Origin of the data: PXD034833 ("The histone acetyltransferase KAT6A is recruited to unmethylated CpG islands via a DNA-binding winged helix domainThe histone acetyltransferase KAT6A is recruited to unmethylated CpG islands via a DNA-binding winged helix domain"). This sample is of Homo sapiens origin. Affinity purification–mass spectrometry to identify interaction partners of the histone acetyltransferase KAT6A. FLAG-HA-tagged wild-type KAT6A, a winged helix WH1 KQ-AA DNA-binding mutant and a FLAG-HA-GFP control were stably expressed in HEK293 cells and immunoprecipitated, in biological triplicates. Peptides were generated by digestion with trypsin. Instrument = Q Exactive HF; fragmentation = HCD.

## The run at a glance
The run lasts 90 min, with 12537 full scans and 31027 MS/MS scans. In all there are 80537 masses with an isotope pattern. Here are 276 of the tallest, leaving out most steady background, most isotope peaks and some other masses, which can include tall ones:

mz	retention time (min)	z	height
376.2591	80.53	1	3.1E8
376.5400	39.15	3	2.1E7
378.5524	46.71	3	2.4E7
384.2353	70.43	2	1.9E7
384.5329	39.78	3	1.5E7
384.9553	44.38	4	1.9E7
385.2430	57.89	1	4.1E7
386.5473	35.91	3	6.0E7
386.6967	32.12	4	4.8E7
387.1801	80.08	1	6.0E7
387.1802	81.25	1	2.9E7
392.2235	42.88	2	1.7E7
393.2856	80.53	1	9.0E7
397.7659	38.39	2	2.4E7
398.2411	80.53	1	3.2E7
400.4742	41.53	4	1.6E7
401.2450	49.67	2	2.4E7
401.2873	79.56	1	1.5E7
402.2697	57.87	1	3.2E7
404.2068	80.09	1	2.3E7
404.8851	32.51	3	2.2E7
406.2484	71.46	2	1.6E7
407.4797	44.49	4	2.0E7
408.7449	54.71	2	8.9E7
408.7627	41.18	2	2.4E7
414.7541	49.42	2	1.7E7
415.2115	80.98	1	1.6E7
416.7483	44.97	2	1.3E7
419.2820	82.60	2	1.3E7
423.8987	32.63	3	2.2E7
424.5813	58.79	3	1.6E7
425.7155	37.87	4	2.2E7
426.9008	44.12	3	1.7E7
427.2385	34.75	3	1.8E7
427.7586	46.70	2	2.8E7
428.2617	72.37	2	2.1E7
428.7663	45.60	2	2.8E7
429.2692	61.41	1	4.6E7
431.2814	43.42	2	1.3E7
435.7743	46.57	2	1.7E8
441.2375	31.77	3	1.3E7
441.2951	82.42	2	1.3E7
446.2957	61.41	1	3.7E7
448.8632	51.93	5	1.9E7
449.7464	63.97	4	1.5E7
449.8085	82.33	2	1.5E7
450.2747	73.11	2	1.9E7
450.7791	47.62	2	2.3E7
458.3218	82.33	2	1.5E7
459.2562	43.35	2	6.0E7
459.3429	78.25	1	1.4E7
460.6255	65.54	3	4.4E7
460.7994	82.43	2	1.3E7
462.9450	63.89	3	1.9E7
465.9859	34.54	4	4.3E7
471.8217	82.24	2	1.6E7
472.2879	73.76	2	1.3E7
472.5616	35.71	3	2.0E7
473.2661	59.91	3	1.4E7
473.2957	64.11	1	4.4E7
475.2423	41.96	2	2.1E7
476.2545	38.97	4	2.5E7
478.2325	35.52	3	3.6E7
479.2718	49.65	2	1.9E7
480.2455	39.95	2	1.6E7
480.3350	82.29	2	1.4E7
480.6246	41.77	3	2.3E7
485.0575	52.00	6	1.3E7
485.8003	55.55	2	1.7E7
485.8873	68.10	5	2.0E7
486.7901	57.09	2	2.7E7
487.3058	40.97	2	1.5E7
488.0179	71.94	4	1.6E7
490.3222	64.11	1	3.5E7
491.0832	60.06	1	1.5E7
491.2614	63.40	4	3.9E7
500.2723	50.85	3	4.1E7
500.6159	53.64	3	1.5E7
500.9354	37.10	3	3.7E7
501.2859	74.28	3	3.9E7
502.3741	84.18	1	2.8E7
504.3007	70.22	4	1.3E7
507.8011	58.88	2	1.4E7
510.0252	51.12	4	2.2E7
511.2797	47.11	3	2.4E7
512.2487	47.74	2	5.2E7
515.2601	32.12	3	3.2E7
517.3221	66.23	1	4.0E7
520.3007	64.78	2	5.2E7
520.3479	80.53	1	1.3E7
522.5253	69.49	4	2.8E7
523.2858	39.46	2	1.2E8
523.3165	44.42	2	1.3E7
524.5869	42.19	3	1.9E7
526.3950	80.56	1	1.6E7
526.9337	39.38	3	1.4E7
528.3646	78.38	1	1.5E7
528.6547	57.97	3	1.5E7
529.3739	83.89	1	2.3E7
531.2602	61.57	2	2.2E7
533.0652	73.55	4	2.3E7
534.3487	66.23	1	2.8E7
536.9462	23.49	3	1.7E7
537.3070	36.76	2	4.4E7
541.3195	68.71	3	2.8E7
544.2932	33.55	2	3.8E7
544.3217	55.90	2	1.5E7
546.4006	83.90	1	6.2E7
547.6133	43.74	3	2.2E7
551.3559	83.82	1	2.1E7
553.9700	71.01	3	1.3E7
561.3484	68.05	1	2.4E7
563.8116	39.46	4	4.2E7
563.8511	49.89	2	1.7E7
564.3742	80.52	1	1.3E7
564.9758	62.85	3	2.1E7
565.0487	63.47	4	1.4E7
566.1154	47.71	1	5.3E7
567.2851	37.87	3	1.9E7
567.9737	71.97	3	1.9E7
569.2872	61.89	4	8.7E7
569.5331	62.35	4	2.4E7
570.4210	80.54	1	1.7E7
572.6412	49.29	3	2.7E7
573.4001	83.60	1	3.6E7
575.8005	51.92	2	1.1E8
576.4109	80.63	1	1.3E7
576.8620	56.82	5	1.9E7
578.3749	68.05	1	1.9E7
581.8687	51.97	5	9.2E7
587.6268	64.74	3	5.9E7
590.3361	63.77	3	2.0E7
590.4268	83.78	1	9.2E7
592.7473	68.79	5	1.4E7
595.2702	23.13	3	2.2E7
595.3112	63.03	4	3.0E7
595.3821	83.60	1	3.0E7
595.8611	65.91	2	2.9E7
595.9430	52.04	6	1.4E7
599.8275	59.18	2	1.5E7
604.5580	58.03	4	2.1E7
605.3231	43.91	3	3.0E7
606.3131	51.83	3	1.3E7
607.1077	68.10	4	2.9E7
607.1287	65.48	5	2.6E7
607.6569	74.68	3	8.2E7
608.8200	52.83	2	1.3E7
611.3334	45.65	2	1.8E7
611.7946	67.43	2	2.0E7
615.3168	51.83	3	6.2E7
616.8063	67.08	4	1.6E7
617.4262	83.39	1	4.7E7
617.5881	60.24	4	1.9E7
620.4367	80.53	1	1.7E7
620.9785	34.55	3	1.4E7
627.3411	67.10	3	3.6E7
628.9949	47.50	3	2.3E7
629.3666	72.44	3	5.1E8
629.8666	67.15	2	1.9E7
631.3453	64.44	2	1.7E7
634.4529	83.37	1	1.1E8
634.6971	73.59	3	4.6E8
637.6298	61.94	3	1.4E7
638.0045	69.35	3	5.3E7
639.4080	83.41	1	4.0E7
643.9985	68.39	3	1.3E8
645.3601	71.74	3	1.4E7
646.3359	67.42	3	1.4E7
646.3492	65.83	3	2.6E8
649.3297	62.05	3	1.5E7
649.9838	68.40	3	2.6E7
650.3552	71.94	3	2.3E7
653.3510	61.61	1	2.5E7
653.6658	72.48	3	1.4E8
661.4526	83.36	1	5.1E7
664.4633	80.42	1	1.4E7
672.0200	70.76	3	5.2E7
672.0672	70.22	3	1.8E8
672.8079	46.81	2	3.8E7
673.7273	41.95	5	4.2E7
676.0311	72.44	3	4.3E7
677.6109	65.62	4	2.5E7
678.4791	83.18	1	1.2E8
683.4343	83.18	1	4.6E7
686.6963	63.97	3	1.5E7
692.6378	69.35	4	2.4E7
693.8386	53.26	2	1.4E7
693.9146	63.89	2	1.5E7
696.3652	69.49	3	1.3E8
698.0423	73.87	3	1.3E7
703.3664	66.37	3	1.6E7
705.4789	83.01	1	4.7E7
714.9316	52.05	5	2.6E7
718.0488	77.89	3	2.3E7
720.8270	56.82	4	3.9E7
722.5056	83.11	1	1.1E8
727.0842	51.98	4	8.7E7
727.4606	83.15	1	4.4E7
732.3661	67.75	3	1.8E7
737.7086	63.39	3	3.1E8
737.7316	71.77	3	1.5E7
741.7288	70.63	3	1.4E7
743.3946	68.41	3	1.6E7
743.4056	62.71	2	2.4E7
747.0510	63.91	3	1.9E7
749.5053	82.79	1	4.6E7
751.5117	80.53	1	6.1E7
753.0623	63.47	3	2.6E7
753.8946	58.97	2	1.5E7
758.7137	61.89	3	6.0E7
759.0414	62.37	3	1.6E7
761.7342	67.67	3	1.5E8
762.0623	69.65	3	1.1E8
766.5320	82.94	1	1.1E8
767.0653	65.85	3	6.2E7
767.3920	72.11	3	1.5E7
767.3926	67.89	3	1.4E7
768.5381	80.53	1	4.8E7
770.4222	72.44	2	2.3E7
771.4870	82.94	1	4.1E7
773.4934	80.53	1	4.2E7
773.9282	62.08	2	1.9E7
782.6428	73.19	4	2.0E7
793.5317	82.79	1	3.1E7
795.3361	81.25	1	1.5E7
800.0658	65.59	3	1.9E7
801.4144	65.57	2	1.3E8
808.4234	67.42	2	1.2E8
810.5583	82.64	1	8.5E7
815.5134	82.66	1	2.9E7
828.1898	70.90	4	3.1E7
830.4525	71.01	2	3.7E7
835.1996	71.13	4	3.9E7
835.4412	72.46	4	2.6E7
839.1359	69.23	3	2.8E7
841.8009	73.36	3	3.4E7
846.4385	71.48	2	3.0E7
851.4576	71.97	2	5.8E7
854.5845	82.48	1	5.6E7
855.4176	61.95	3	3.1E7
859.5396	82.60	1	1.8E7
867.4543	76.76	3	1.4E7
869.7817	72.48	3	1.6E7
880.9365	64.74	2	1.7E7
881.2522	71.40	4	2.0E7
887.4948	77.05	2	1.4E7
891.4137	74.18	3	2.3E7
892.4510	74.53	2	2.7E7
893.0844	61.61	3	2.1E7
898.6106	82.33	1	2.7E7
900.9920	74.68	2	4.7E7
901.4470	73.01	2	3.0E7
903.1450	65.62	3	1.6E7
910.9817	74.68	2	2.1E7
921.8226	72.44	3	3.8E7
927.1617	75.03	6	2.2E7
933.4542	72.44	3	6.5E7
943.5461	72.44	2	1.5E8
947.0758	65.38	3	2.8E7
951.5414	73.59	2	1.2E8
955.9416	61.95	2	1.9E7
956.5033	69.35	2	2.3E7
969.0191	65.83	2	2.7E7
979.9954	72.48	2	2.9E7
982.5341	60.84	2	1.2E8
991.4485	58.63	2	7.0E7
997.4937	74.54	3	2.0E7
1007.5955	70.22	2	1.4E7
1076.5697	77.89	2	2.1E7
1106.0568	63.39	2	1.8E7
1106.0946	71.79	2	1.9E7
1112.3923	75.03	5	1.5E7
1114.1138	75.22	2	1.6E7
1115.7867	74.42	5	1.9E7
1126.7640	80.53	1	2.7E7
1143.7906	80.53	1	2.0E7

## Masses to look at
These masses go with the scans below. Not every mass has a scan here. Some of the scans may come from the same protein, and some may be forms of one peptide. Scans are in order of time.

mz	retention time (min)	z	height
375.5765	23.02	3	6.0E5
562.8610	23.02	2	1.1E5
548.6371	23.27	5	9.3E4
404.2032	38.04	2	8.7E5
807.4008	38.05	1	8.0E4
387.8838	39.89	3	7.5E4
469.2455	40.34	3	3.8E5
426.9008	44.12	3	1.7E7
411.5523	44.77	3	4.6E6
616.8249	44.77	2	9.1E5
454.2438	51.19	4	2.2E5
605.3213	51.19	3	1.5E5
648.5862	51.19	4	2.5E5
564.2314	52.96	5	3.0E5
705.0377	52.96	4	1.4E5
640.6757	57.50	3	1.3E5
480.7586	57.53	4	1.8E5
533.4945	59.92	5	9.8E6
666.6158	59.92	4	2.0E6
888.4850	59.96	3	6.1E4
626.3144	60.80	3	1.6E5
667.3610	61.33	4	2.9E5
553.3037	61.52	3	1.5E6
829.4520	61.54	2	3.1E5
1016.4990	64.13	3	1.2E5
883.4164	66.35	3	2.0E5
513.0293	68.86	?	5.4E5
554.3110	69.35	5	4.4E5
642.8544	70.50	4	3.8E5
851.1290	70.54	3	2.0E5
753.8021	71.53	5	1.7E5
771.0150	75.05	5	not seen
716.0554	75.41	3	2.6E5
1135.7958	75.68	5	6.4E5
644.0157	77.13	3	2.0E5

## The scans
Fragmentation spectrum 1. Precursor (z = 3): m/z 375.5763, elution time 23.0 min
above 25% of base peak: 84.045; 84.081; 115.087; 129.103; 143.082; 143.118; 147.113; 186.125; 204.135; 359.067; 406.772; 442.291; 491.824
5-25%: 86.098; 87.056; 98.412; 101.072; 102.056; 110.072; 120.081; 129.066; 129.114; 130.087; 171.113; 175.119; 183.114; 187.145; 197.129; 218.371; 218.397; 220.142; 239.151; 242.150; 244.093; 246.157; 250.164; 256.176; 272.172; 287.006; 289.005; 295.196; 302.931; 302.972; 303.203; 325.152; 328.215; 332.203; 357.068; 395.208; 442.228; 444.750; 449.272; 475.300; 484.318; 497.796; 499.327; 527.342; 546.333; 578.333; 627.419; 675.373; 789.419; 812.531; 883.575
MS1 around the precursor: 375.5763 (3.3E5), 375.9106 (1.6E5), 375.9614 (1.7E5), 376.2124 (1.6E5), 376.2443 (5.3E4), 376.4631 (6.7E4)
Assignment: AAVAGKKPVVGK
Match confidence: 0.99
From: Large ribosomal subunit protein uL4 (RPL4, P36578)
Assigned peaks: 84.081 [immonium K-NH3], 115.087 [a_2], 129.103 [y_1-H2O], 130.087 [y_1-NH3], 143.082 [b_2], 147.113 [y_1], 186.125 [y_2-H2O], 204.135 [y_2], 242.150 [b_3], 250.164 [y_5++], 295.196 [y_9+++], 303.203 [y_3], 406.772 [y_8++], 442.291 [y_9++], 491.824 [y_10++], 499.327 [y_5], 527.342 [y_11++], 627.419 [y_6], 812.531 [y_8], 883.575 [y_9]

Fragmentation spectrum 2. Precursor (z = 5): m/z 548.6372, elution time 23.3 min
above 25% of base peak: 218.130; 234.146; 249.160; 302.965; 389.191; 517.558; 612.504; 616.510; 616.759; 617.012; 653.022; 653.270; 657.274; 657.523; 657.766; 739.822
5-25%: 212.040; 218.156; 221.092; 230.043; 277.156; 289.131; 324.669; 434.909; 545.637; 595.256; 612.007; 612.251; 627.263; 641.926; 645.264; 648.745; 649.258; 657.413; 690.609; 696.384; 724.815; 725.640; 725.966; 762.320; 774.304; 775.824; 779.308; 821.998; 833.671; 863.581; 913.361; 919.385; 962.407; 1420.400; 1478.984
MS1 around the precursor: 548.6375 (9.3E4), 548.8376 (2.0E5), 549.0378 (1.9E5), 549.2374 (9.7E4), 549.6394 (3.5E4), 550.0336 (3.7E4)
Assignment: LYC(cam)KNHSGNDERDEEDEERESK
Match confidence: 0.90
From: PHD finger protein 6 (PHF6, Q8IWS0)
Assigned peaks: 234.146 [y_2], 249.160 [a_2], 277.156 [b_2], 324.669 [y_5++], 389.191 [y_6++], 517.558 [y_12+++], 595.256 [b_10++], 641.926 [y_16+++], 725.640 [y_18+++], 775.824 [y_12++], 962.407 [y_16++]

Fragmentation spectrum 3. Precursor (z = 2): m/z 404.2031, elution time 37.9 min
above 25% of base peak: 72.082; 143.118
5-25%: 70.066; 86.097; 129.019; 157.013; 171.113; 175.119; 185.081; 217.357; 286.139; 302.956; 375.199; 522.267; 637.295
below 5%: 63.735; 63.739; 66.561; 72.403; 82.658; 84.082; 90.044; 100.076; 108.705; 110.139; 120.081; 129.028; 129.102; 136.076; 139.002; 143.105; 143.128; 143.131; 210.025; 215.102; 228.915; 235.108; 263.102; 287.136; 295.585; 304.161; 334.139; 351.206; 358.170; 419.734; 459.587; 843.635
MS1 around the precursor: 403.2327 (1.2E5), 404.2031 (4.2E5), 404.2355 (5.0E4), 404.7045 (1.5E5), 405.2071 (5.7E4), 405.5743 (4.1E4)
Assignment: AVDFAER
Match confidence: 0.99
From: Large ribosomal subunit protein uL2 (RPL8, P62917)
Assigned peaks: 72.082 [immonium V], 120.081 [immonium F], 143.118 [a_2], 171.113 [b_2], 175.119 [y_1], 215.102 [internal VD], 235.108 [internal DF-CO], 263.102 [internal DF], 286.139 [b_3], 287.136 [y_2-NH3], 304.161 [y_2], 334.139 [internal DFA], 358.170 [y_3-NH3], 375.199 [y_3], 522.267 [y_4], 637.295 [y_5]

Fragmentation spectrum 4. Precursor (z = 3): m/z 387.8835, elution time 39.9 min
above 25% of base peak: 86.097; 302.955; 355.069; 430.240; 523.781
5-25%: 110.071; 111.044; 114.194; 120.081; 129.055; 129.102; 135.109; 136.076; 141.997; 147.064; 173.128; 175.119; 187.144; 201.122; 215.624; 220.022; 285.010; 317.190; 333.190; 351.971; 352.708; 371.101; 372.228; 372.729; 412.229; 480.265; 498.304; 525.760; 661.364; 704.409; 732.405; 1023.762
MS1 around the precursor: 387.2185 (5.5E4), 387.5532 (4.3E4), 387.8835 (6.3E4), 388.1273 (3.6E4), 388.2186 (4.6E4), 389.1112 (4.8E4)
Assignment: LLRDYAPTGR
Match confidence: 0.99
From: FAD-dependent oxidoreductase domain-containing protein 2 (FOXRED2, Q8IWF2)
Assigned peaks: 86.097 [immonium L/I], 136.076 [immonium Y], 175.119 [y_1], 215.624 [y_4++], 333.190 [y_3], 412.229 [y_4-H2O], 430.240 [y_4], 498.304 [b_4], 661.364 [b_5], 704.409 [a_6], 732.405 [b_6]

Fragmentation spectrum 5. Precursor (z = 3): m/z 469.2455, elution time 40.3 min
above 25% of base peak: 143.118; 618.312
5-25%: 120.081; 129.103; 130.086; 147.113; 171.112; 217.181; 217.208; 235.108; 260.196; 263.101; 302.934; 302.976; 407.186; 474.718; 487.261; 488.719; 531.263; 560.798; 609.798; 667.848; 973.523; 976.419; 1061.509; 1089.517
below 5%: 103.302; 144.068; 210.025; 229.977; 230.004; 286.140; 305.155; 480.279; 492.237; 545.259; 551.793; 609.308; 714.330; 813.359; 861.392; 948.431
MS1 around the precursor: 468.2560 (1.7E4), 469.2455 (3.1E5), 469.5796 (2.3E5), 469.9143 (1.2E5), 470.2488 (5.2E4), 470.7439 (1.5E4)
Relative to scan 3, the neutral mass is about 598.32 Da heavier. Recurring here: scan 3's b_2 and b_3. Shifted by that mass: that scan's y_3 to 973.523 (y_8 here).
Assignment: AVDFAERHGYIK
Match confidence: 0.99
From: Large ribosomal subunit protein uL2 (RPL8, P62917)
Assigned peaks: 120.081 [immonium F], 129.103 [y_1-H2O], 130.086 [y_1-NH3], 143.118 [a_2], 147.113 [y_1], 171.112 [b_2], 235.108 [internal DF-CO], 260.196 [y_2], 263.101 [internal DF], 286.140 [b_3], 480.279 [y_4], 487.261 [y_8++], 492.237 [b_9++], 551.793 [y_9-H2O++], 560.798 [y_9++], 609.308 [y_10-H2O++], 609.798 [y_10-NH3++], 618.312 [y_10++], 667.848 [y_11++], 973.523 [y_8]

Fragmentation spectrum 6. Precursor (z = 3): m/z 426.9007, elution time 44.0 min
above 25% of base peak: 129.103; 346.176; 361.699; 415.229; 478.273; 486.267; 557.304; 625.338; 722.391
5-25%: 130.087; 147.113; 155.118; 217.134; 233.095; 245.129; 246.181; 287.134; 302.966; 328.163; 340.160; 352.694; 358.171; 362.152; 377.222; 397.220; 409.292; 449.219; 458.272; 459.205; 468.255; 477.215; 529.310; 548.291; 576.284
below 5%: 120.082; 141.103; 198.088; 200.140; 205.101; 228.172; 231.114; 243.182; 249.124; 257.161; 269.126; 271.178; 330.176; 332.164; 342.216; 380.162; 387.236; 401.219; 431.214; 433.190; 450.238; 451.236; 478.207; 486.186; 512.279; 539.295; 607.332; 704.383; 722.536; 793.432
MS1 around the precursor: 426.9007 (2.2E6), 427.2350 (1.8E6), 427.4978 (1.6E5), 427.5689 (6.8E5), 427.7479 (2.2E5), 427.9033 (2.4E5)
Assignment: no confident match

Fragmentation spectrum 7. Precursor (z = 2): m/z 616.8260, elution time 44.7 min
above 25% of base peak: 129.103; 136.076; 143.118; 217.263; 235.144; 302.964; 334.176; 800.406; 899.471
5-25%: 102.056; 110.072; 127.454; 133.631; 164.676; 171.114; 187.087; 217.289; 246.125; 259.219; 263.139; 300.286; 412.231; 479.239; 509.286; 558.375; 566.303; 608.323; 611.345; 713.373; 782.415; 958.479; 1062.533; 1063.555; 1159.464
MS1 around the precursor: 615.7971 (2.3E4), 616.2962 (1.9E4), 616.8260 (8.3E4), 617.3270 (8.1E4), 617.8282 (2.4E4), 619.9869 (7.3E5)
Assignment: VAYVSFGPHAGK
Match confidence: 0.99
From: Large ribosomal subunit protein eL14 (RPL14, P50914)
Assigned peaks: 110.072 [immonium H], 129.103 [y_1-H2O], 136.076 [immonium Y], 143.118 [a_2], 171.114 [b_2], 235.144 [internal YV-CO], 263.139 [internal YV], 334.176 [b_3], 412.231 [y_4], 509.286 [y_5], 566.303 [y_6], 713.373 [y_7], 800.406 [y_8], 899.471 [y_9], 958.479 [b_9], 1062.533 [y_10]

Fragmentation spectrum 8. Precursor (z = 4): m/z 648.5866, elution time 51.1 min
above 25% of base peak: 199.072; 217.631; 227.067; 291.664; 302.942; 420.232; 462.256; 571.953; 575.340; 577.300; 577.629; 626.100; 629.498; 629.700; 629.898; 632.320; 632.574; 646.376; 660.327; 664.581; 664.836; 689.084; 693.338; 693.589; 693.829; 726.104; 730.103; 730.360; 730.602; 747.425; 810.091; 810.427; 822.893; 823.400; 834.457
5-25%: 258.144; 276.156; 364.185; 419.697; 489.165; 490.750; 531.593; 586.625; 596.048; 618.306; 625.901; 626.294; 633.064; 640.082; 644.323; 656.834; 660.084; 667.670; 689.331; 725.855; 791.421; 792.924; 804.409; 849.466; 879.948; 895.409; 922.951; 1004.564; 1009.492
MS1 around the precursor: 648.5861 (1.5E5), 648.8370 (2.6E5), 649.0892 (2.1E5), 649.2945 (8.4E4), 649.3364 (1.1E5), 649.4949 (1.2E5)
Assignment: YGFREGQGLGKHEQGLSTALSVEK
Match confidence: 0.99
From: Splicing factor 45 (RBM17, Q96I25)
Assigned peaks: 258.144 [y_2-H2O], 276.156 [y_2], 419.697 [b_7++], 462.256 [y_4], 575.340 [y_5], 586.625 [b_16+++], 644.323 [p-NH3++++], 646.376 [y_6], 656.834 [b_12-H2O++], 730.360 [b_13++], 747.425 [y_7], 810.091 [y_23+++], 822.893 [b_15++], 823.400 [b_15++ isotope], 834.457 [y_8], 895.409 [b_8], 922.951 [b_17++], 1004.564 [y_10]

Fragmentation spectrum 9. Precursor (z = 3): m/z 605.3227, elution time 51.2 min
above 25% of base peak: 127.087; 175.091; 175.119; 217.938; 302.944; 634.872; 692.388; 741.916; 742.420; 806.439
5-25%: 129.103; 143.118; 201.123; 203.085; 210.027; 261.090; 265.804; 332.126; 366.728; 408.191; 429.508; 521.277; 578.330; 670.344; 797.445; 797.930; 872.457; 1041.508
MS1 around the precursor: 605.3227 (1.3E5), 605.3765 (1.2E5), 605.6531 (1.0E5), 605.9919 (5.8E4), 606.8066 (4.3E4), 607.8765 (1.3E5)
Assignment: AMEVDIEERPKELVR
Match confidence: 0.90
From: Nucleolar protein 16 (NOP16, Q9Y3C1)
Assigned peaks: 175.091 [a_2], 175.119 [y_1], 203.085 [b_2], 261.090 [internal ME], 332.126 [b_3], 578.330 [y_9++], 634.872 [y_10++], 692.388 [y_11++], 741.916 [y_12++], 742.420 [y_12++ isotope], 797.445 [y_13-H2O++], 797.930 [y_13-NH3++], 806.439 [y_13++]

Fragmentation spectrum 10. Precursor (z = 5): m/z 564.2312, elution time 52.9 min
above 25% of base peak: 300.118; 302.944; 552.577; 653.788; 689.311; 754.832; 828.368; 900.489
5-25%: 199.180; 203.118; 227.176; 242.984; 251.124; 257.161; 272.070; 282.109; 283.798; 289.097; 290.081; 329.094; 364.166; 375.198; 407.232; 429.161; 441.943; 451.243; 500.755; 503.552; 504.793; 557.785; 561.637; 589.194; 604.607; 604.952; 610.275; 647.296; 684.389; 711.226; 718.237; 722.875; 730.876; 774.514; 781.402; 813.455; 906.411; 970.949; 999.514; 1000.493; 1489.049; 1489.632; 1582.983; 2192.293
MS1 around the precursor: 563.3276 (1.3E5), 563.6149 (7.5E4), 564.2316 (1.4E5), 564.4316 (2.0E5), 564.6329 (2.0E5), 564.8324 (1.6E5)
Assignment: EC(cam)PSDEC(cam)GAGVFMASHFDRHYC(cam)GK
Match confidence: 0.90
From: Ubiquitin-ribosomal protein eS31 fusion protein (RPS27A, P62979)
Assigned peaks: 272.070 [b_2-H2O], 282.109 [internal PSD-H2O], 289.097 [internal C(cam)GA], 290.081 [b_2], 300.118 [internal PSD], 364.166 [y_3], 429.161 [internal PSDE], 503.552 [y_12+++], 552.577 [y_13+++], 589.194 [b_5], 604.607 [y_15+++], 610.275 [y_9++], 647.296 [y_17+++], 653.788 [y_10++], 689.311 [y_11++], 718.237 [b_6], 754.832 [y_12++], 828.368 [y_13++], 906.411 [y_15++]

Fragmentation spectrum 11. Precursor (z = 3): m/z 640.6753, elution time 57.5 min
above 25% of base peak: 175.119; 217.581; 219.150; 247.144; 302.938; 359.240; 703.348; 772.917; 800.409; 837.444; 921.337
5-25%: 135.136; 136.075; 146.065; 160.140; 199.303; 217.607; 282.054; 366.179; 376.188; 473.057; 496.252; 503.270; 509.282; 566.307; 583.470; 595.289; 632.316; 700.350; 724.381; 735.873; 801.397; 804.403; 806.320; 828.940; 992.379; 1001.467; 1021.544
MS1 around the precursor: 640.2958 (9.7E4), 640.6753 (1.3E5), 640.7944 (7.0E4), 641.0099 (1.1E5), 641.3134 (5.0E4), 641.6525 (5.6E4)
Relative to scan 7, the neutral mass is about 687.37 Da heavier. The peaks in common include scan 7's y_5, y_6 and y_8. Shifted by that mass: scan 7's b_3 to 1021.544 (b_9 here).
Assignment: FVEVGRVAYVSFGPHAGK
Match confidence: 0.90
From: Large ribosomal subunit protein eL14 (RPL14, P50914)
Assigned peaks: 136.075 [immonium Y], 219.150 [a_2], 247.144 [b_2], 376.188 [b_3], 509.282 [y_5], 566.307 [y_6], 772.917 [y_15++], 800.409 [y_8], 828.940 [y_16-NH3++], 837.444 [y_16++], 1021.544 [b_9]

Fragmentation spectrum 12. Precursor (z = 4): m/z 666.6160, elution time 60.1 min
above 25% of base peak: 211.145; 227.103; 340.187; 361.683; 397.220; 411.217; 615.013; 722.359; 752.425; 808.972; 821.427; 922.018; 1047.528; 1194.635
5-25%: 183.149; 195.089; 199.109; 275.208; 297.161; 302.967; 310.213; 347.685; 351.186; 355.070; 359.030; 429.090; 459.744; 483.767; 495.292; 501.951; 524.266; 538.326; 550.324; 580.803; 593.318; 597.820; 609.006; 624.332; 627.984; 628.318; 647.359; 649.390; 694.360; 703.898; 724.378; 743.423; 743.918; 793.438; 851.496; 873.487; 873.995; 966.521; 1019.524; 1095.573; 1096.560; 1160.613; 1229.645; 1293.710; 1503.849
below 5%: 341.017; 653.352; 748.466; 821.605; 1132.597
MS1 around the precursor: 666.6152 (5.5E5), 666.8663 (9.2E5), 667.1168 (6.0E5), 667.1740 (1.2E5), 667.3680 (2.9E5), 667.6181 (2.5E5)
Assignment: GHRIEEVPELPLVVEDKVEGYKK
Match confidence: 0.99
From: Large ribosomal subunit protein uL4 (RPL4, P36578)
Assigned peaks: 183.149 [internal LP-CO], 195.089 [b_2], 199.109 [internal PE-CO], 211.145 [internal LP], 227.103 [internal PE], 275.208 [y_2], 297.161 [b_5++], 310.213 [internal PLV], 340.187 [internal PEL], 351.186 [b_3], 361.683 [b_6++], 411.217 [b_7++], 459.744 [b_8++], 483.767 [y_8++], 495.292 [y_4], 501.951 [y_13+++], 524.266 [b_9++], 538.326 [internal PLVVE], 550.324 [internal PELPL], 580.803 [b_10++], 593.318 [b_5], 597.820 [y_10++], 615.013 [y_16+++], 624.332 [y_5], 647.359 [y_11++], 649.390 [internal PELPLV], 653.352 [internal PLVVED], 694.360 [a_6], 703.898 [y_12++], 722.359 [b_6], 743.423 [y_13-H2O++], 743.918 [y_13-NH3++], 752.425 [y_13++], 793.438 [a_7], 808.972 [y_14++], 821.427 [b_7], 851.496 [y_7], 873.487 [y_15++], 873.995 [y_15++ isotope], 922.018 [y_16++], 966.521 [y_8], 1019.524 [a_9], 1047.528 [b_9], 1095.573 [y_9], 1160.613 [b_10], 1194.635 [y_10], 1293.710 [y_11], 1503.849 [y_13]

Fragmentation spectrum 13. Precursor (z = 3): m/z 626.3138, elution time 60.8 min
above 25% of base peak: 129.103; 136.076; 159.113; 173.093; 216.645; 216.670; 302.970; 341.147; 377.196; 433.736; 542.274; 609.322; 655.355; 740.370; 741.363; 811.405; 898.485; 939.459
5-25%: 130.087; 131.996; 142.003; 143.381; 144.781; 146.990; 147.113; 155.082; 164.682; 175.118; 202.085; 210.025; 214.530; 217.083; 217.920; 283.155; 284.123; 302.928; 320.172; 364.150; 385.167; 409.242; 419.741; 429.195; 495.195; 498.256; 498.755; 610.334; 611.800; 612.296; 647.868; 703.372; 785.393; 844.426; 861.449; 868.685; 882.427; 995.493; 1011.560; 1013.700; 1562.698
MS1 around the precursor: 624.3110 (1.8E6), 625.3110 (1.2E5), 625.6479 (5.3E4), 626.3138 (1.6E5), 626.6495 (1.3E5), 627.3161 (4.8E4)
Assignment: YGHALLPGEGAAMAEYVK
Match confidence: 0.99
From: NF-kappa-B-activating protein (NKAP, Q8N5F7) (or a close relative)
Assigned peaks: 129.103 [y_1-H2O], 130.087 [y_1-NH3], 136.076 [immonium Y], 147.113 [y_1], 284.123 [internal PGE], 341.147 [internal PGEG], 364.150 [internal AEY], 409.242 [y_3], 429.195 [b_4], 495.195 [internal MAEY], 498.256 [b_10++], 498.755 [b_10++ isotope], 542.274 [b_5], 609.322 [y_5], 611.800 [y_12++], 655.355 [b_6], 740.370 [y_6], 811.405 [y_7], 882.427 [y_8], 939.459 [y_9], 995.493 [b_10]

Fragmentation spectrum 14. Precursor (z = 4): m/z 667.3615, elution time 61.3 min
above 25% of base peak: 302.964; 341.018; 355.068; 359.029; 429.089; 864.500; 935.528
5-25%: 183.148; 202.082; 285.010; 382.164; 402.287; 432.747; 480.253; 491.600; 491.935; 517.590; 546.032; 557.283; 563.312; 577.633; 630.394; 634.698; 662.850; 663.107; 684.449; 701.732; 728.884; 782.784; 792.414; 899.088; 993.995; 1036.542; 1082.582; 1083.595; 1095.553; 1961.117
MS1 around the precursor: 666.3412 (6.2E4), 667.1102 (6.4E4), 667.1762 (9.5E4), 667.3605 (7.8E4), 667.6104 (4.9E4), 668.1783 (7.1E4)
Assignment: TQEREQIMVLNNKFASFIDKVR
Match confidence: 0.60
From: Keratin, type II cytoskeletal 1b (KRT77, Q7Z794) (or a close relative), a common contaminant, if the peptide is right
Assigned peaks: 402.287 [y_3], 432.747 [y_7++], 630.394 [y_5], 662.850 [p-H2O++++], 663.107 [p-NH3++++], 864.500 [y_7], 935.528 [y_8], 1082.582 [y_9], 1083.595 [y_9 isotope]

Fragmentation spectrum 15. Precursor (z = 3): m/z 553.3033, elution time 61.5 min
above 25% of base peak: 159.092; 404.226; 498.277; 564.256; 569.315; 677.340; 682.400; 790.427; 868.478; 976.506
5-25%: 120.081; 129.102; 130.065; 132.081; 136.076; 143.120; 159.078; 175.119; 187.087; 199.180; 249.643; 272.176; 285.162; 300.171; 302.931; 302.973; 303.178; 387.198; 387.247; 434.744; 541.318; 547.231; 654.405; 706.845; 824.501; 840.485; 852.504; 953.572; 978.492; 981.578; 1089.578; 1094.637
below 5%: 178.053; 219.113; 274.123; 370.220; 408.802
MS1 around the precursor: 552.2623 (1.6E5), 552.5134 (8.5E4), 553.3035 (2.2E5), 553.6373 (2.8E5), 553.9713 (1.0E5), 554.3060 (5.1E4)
Assignment: RVNQAIWLLC(cam)TGAR
Match confidence: 0.99
From: Small ribosomal subunit protein uS7 (RPS5, P46782)
Assigned peaks: 159.078 [internal TG], 159.092 [immonium W], 175.119 [y_1], 249.643 [b_4++], 272.176 [internal IW-CO], 274.123 [internal LC(cam)], 285.162 [b_5++], 300.171 [internal IW], 303.178 [y_3], 370.220 [b_3], 387.198 [y_4-NH3], 404.226 [y_4], 434.744 [b_7++], 498.277 [b_4], 541.318 [a_5], 547.231 [y_5-NH3], 564.256 [y_5], 569.315 [b_5], 654.405 [a_6], 677.340 [y_6], 682.400 [b_6], 790.427 [y_7], 840.485 [a_7], 868.478 [b_7], 976.506 [y_8], 1089.578 [y_9], 1094.637 [b_9]

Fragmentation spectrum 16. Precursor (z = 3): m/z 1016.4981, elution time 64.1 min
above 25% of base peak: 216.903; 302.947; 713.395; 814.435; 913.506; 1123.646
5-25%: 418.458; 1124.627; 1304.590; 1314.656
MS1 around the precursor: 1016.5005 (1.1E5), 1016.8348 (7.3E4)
Assignment: NSMSSLPTHSTSSSYQLDPLVTPVGPTSR via the M+1 peak
Match confidence: 0.55
From: Leucine zipper putative tumor suppressor 1 (LZTS1, Q9Y250), if the peptide is right
Assigned peaks: 713.395 [y_7], 814.435 [y_8], 913.506 [y_9], 1123.646 [y_11]

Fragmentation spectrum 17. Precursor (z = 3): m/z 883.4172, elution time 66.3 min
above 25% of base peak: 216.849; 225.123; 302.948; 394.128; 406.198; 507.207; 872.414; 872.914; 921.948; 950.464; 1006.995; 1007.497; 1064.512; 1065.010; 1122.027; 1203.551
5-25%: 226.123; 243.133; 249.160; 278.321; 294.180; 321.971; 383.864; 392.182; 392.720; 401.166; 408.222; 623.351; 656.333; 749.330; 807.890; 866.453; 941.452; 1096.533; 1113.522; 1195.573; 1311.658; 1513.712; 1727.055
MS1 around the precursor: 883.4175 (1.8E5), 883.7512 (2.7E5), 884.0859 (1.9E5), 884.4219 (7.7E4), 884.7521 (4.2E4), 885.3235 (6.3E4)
Assignment: (ac)-SLYDDLGVETSDSKTEGWSKNFK
Match confidence: 0.99
From: Splicing factor 45 (RBM17, Q96I25)
Assigned peaks: 225.123 [b_2-H2O], 243.133 [b_2], 294.180 [y_2], 392.182 [internal LYD], 401.166 [internal DDLG], 406.198 [b_3], 408.222 [y_3], 507.207 [internal LYDD], 623.351 [y_5], 656.333 [y_11++], 749.330 [b_6], 807.890 [y_14++], 866.453 [y_7], 872.414 [y_15++], 872.914 [y_15++ isotope], 921.948 [y_16++], 941.452 [y_17-H2O++], 950.464 [y_17++], 1006.995 [y_18++], 1007.497 [y_18++ isotope], 1064.512 [y_19++], 1065.010 [y_19++ isotope], 1096.533 [y_9], 1113.522 [y_20-NH3++], 1122.027 [y_20++], 1203.551 [y_21++], 1311.658 [y_11], 1513.712 [y_13]

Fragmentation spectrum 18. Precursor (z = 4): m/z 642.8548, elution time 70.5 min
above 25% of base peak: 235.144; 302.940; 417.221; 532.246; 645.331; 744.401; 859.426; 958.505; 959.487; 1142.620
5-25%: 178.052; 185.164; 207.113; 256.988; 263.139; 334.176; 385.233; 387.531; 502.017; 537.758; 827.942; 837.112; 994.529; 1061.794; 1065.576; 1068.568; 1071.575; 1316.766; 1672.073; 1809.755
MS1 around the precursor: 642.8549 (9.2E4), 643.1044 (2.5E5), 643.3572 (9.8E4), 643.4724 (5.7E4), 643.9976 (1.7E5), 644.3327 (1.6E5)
Assignment: VAYVSFGPHAGKLVAIVDVIDQNR
Match confidence: 0.90
From: Large ribosomal subunit protein eL14 (RPL14, P50914)
Assigned peaks: 235.144 [internal YV-CO], 263.139 [internal YV], 334.176 [b_3], 417.221 [y_3], 532.246 [y_4], 645.331 [y_5], 744.401 [y_6], 859.426 [y_7], 1071.575 [y_9], 1142.620 [y_10]

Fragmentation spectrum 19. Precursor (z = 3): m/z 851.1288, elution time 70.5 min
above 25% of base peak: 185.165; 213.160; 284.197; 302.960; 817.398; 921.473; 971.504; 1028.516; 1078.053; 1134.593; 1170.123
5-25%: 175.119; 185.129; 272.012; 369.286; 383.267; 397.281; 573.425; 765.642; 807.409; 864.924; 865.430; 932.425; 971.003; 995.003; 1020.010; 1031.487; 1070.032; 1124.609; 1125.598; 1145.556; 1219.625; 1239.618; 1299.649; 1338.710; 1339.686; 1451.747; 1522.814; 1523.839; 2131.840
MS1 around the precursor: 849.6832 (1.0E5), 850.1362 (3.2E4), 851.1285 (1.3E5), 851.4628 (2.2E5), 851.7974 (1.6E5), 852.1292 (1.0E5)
Assignment: LVAIVDVIDQNRALVDGPC(cam)TQVR
Match confidence: 0.99
From: Large ribosomal subunit protein eL14 (RPL14, P50914)
Assigned peaks: 175.119 [y_1], 185.129 [internal AI], 185.165 [a_2], 213.160 [b_2], 284.197 [b_3], 369.286 [a_4], 383.267 [internal VAIV], 397.281 [b_4], 807.409 [y_14++], 817.398 [y_7], 864.924 [y_15++], 865.430 [y_15++ isotope], 921.473 [y_16++], 932.425 [y_8], 971.003 [y_17++], 971.504 [y_17++ isotope], 1020.010 [y_18-NH3++], 1028.516 [y_18++], 1031.487 [y_9], 1078.053 [y_19++], 1134.593 [y_20++]

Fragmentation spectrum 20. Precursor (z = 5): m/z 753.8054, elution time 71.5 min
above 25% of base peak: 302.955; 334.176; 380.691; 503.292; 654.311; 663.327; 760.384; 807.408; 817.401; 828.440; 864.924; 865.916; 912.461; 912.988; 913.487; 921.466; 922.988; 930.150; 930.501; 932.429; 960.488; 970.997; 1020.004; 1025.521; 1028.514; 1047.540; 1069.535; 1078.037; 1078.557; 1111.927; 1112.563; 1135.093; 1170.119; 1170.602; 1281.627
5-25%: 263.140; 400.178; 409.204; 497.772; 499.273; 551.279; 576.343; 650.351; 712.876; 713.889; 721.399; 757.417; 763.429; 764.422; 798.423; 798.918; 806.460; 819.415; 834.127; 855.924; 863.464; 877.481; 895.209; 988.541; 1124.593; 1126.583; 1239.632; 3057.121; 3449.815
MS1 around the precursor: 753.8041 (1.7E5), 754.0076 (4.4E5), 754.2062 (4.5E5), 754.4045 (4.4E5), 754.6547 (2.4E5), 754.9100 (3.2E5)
Relative to scan 19, this peptide measures about 1213.63 Da heavier. Shared peaks include that scan's y_7, y_8, y_14++, y_15++, y_16++, y_17++, y_18++ and y_19++.
Assignment: VAYVSFGPHAGKLVAIVDVIDQNRALVDGPC(cam)TQVR
Match confidence: 0.90
From: Large ribosomal subunit protein eL14 (RPL14, P50914)
Assigned peaks: 263.140 [internal YV], 334.176 [b_3], 380.691 [y_6++], 409.204 [y_7++], 503.292 [y_4], 663.327 [y_5], 713.889 [b_14++], 760.384 [y_6], 798.423 [y_14-H2O++], 798.918 [y_14-H2O++ isotope], 807.408 [y_14++], 817.401 [y_7], 855.924 [y_15-H2O++], 864.924 [y_15++], 912.461 [y_16-H2O++], 912.988 [b_18++], 913.487 [b_18++ isotope], 921.466 [y_16++], 932.429 [y_8], 970.997 [y_17++], 1020.004 [y_18-NH3++], 1028.514 [y_18++], 1069.535 [y_19-NH3++], 1078.037 [y_19++], 1126.583 [y_10-H2O], 1170.119 [y_21++]

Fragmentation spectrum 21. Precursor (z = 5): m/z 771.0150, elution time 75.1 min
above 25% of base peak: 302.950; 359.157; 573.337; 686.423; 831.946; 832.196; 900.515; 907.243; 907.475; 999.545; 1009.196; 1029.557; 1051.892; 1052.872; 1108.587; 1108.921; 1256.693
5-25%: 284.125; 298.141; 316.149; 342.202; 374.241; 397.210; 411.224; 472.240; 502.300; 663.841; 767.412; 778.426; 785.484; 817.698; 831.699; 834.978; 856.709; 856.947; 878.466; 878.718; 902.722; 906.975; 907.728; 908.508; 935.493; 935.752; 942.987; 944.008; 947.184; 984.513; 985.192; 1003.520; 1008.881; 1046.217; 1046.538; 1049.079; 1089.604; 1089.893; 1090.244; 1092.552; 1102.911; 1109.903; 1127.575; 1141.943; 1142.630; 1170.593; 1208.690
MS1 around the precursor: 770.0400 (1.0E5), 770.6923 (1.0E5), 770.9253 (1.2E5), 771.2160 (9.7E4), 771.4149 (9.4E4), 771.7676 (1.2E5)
Assignment: ILDSVGIEADDDRLNKVISELNGKNIEDVIAQGIGK
Match confidence: 0.99
From: Large ribosomal subunit protein P2 (RPLP2, P05387)
Assigned peaks: 298.141 [internal LDS-H2O], 316.149 [internal LDS], 342.202 [b_3], 359.157 [internal DSVG], 374.241 [y_4], 411.224 [b_4-H2O], 502.300 [y_5], 573.337 [y_6], 686.423 [y_7], 767.412 [p-H2O^5], 778.426 [y_15++], 785.484 [y_8], 834.978 [y_16++], 900.515 [y_9], 908.508 [y_25+++], 984.513 [b_27+++], 985.192 [y_27+++], 999.545 [y_19++], 1008.881 [y_28+++], 1029.557 [y_10], 1049.079 [y_20++], 1051.892 [y_29+++], 1108.587 [y_31+++], 1108.921 [y_31+++ isotope], 1142.630 [y_11], 1256.693 [y_12]

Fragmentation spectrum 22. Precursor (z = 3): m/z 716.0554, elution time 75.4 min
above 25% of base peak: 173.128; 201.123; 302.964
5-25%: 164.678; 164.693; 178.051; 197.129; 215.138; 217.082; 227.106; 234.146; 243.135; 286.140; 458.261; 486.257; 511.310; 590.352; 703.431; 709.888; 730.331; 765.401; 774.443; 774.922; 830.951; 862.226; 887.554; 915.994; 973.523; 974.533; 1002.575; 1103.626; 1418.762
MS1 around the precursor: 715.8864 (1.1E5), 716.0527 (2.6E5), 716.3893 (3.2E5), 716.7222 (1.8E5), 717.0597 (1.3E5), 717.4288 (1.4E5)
Assignment: SLDGLLESDLTDLAILKDSK
Match confidence: 0.99
From: FAD-dependent oxidoreductase domain-containing protein 2 (FOXRED2, Q8IWF2)
Assigned peaks: 173.128 [a_2], 197.129 [internal LT-H2O], 201.123 [b_2], 215.138 [internal LT], 217.082 [internal ES], 234.146 [y_2], 243.135 [internal LE], 286.140 [internal LDG], 458.261 [a_5], 486.257 [b_5], 590.352 [y_5], 703.431 [y_6], 709.888 [y_13++], 765.401 [y_14-H2O++], 830.951 [y_15++], 887.554 [y_8], 915.994 [y_17++], 973.523 [y_18++], 1002.575 [y_9], 1103.626 [y_10], 1418.762 [y_13]

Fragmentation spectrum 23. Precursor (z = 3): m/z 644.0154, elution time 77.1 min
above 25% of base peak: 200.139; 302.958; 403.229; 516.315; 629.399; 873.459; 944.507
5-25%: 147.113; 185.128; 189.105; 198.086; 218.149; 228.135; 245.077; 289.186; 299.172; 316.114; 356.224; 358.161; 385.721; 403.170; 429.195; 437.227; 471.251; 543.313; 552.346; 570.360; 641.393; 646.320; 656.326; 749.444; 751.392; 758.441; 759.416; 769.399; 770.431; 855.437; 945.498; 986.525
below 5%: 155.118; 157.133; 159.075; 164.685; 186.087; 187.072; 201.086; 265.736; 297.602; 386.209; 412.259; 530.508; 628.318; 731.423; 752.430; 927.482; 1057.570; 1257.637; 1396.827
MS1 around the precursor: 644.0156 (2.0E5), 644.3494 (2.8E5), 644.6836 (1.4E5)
Assignment: NIKTIAECLADELINAAK
Match confidence: 0.99
From: Small ribosomal subunit protein uS7 (RPS5, P46782)
Assigned peaks: 147.113 [y_1], 157.133 [internal IA-CO], 159.075 [internal AD-CO], 185.128 [internal IA], 186.087 [internal NA], 187.072 [internal AD], 200.139 [a_2], 201.086 [internal AE], 218.149 [y_2], 228.135 [b_2], 245.077 [internal DE], 289.186 [y_3], 299.172 [internal INA], 316.114 [internal ADE], 356.224 [b_3], 358.161 [internal DEL], 385.721 [b_7++], 386.209 [y_4-NH3], 403.229 [y_4], 429.195 [internal LADE], 437.227 [b_8++], 516.315 [y_5], 552.346 [b_5-H2O], 570.360 [b_5], 629.399 [y_6], 641.393 [b_6], 752.430 [b_7-H2O], 758.441 [y_7], 770.431 [b_7], 855.437 [b_8-H2O], 873.459 [b_8], 927.482 [y_9-NH3], 944.507 [y_9], 986.525 [b_9], 1057.570 [b_10]

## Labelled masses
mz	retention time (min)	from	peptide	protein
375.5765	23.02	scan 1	AAVAGKKPVVGK	RPL4
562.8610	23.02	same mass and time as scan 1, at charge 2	AAVAGKKPVVGK	RPL4
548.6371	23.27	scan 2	LYC(cam)KNHSGNDERDEEDEERESK	PHF6
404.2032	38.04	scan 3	AVDFAER	RPL8
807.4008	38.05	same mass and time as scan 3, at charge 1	AVDFAER	RPL8
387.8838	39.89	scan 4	LLRDYAPTGR	FOXRED2
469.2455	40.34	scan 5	AVDFAERHGYIK	RPL8
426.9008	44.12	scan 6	no label	-
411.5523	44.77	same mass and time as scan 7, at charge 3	VAYVSFGPHAGK	RPL14
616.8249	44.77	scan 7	VAYVSFGPHAGK	RPL14
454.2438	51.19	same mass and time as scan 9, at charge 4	AMEVDIEERPKELVR	NOP16
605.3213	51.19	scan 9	AMEVDIEERPKELVR	NOP16
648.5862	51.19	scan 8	YGFREGQGLGKHEQGLSTALSVEK	RBM17
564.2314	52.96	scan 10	EC(cam)PSDEC(cam)GAGVFMASHFDRHYC(cam)GK	RPS27A
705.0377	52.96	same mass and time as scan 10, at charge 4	EC(cam)PSDEC(cam)GAGVFMASHFDRHYC(cam)GK	RPS27A
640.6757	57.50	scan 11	FVEVGRVAYVSFGPHAGK	RPL14
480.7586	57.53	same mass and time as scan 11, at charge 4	FVEVGRVAYVSFGPHAGK	RPL14
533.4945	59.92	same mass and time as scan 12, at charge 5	GHRIEEVPELPLVVEDKVEGYKK	RPL4
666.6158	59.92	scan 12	GHRIEEVPELPLVVEDKVEGYKK	RPL4
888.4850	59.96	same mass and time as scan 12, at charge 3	GHRIEEVPELPLVVEDKVEGYKK	RPL4
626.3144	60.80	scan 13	YGHALLPGEGAAMAEYVK	NKAP (or a close relative)
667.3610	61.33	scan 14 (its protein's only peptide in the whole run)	TQEREQIMVLNNKFASFIDKVR (uncertain)	KRT77 (or a close relative), a contaminant, if the peptide is right (rests on one peptide)
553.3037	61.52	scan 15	RVNQAIWLLC(cam)TGAR	RPS5
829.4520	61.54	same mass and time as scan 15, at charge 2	RVNQAIWLLC(cam)TGAR	RPS5
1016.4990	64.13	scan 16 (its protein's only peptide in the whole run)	NSMSSLPTHSTSSSYQLDPLVTPVGPTSR via the M+1 peak (uncertain)	LZTS1, if the peptide is right (rests on one peptide)
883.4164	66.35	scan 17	(ac)-SLYDDLGVETSDSKTEGWSKNFK	RBM17
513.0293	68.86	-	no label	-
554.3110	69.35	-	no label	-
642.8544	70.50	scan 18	VAYVSFGPHAGKLVAIVDVIDQNR	RPL14
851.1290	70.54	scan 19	LVAIVDVIDQNRALVDGPC(cam)TQVR	RPL14
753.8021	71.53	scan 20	VAYVSFGPHAGKLVAIVDVIDQNRALVDGPC(cam)TQVR	RPL14
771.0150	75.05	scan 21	ILDSVGIEADDDRLNKVISELNGKNIEDVIAQGIGK	RPLP2
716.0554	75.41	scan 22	SLDGLLESDLTDLAILKDSK	FOXRED2
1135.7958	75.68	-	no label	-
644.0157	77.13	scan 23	NIKTIAECLADELINAAK	RPS5

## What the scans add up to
- Scans 1 and 12: 2 peptides of Large ribosomal subunit protein uL4 (RPL4, P36578). These scans cover residues 141-163 and 369-380 of its 427 residues.
- Scans 3 and 5: 2 peptides of Large ribosomal subunit protein uL2 (RPL8, P62917). These scans cover residues 31-42 of its 257 residues.
- Scans 4 and 22: 2 peptides of FAD-dependent oxidoreductase domain-containing protein 2 (FOXRED2, Q8IWF2). These scans cover residues 274-293 and 640-649 of its 684 residues.
- Scans 7, 11, 18, 19 and 20: 5 peptides of Large ribosomal subunit protein eL14 (RPL14, P50914). These scans cover residues 6-46 of its 215 residues.
- Scans 8 and 17: 2 peptides of Splicing factor 45 (RBM17, Q96I25). These scans cover residues 2-24 and 246-269 of its 401 residues.
- Scans 15 and 23: 2 peptides of Small ribosomal subunit protein uS7 (RPS5, P46782). These scans cover residues 146-159 and 165-182 of its 204 residues.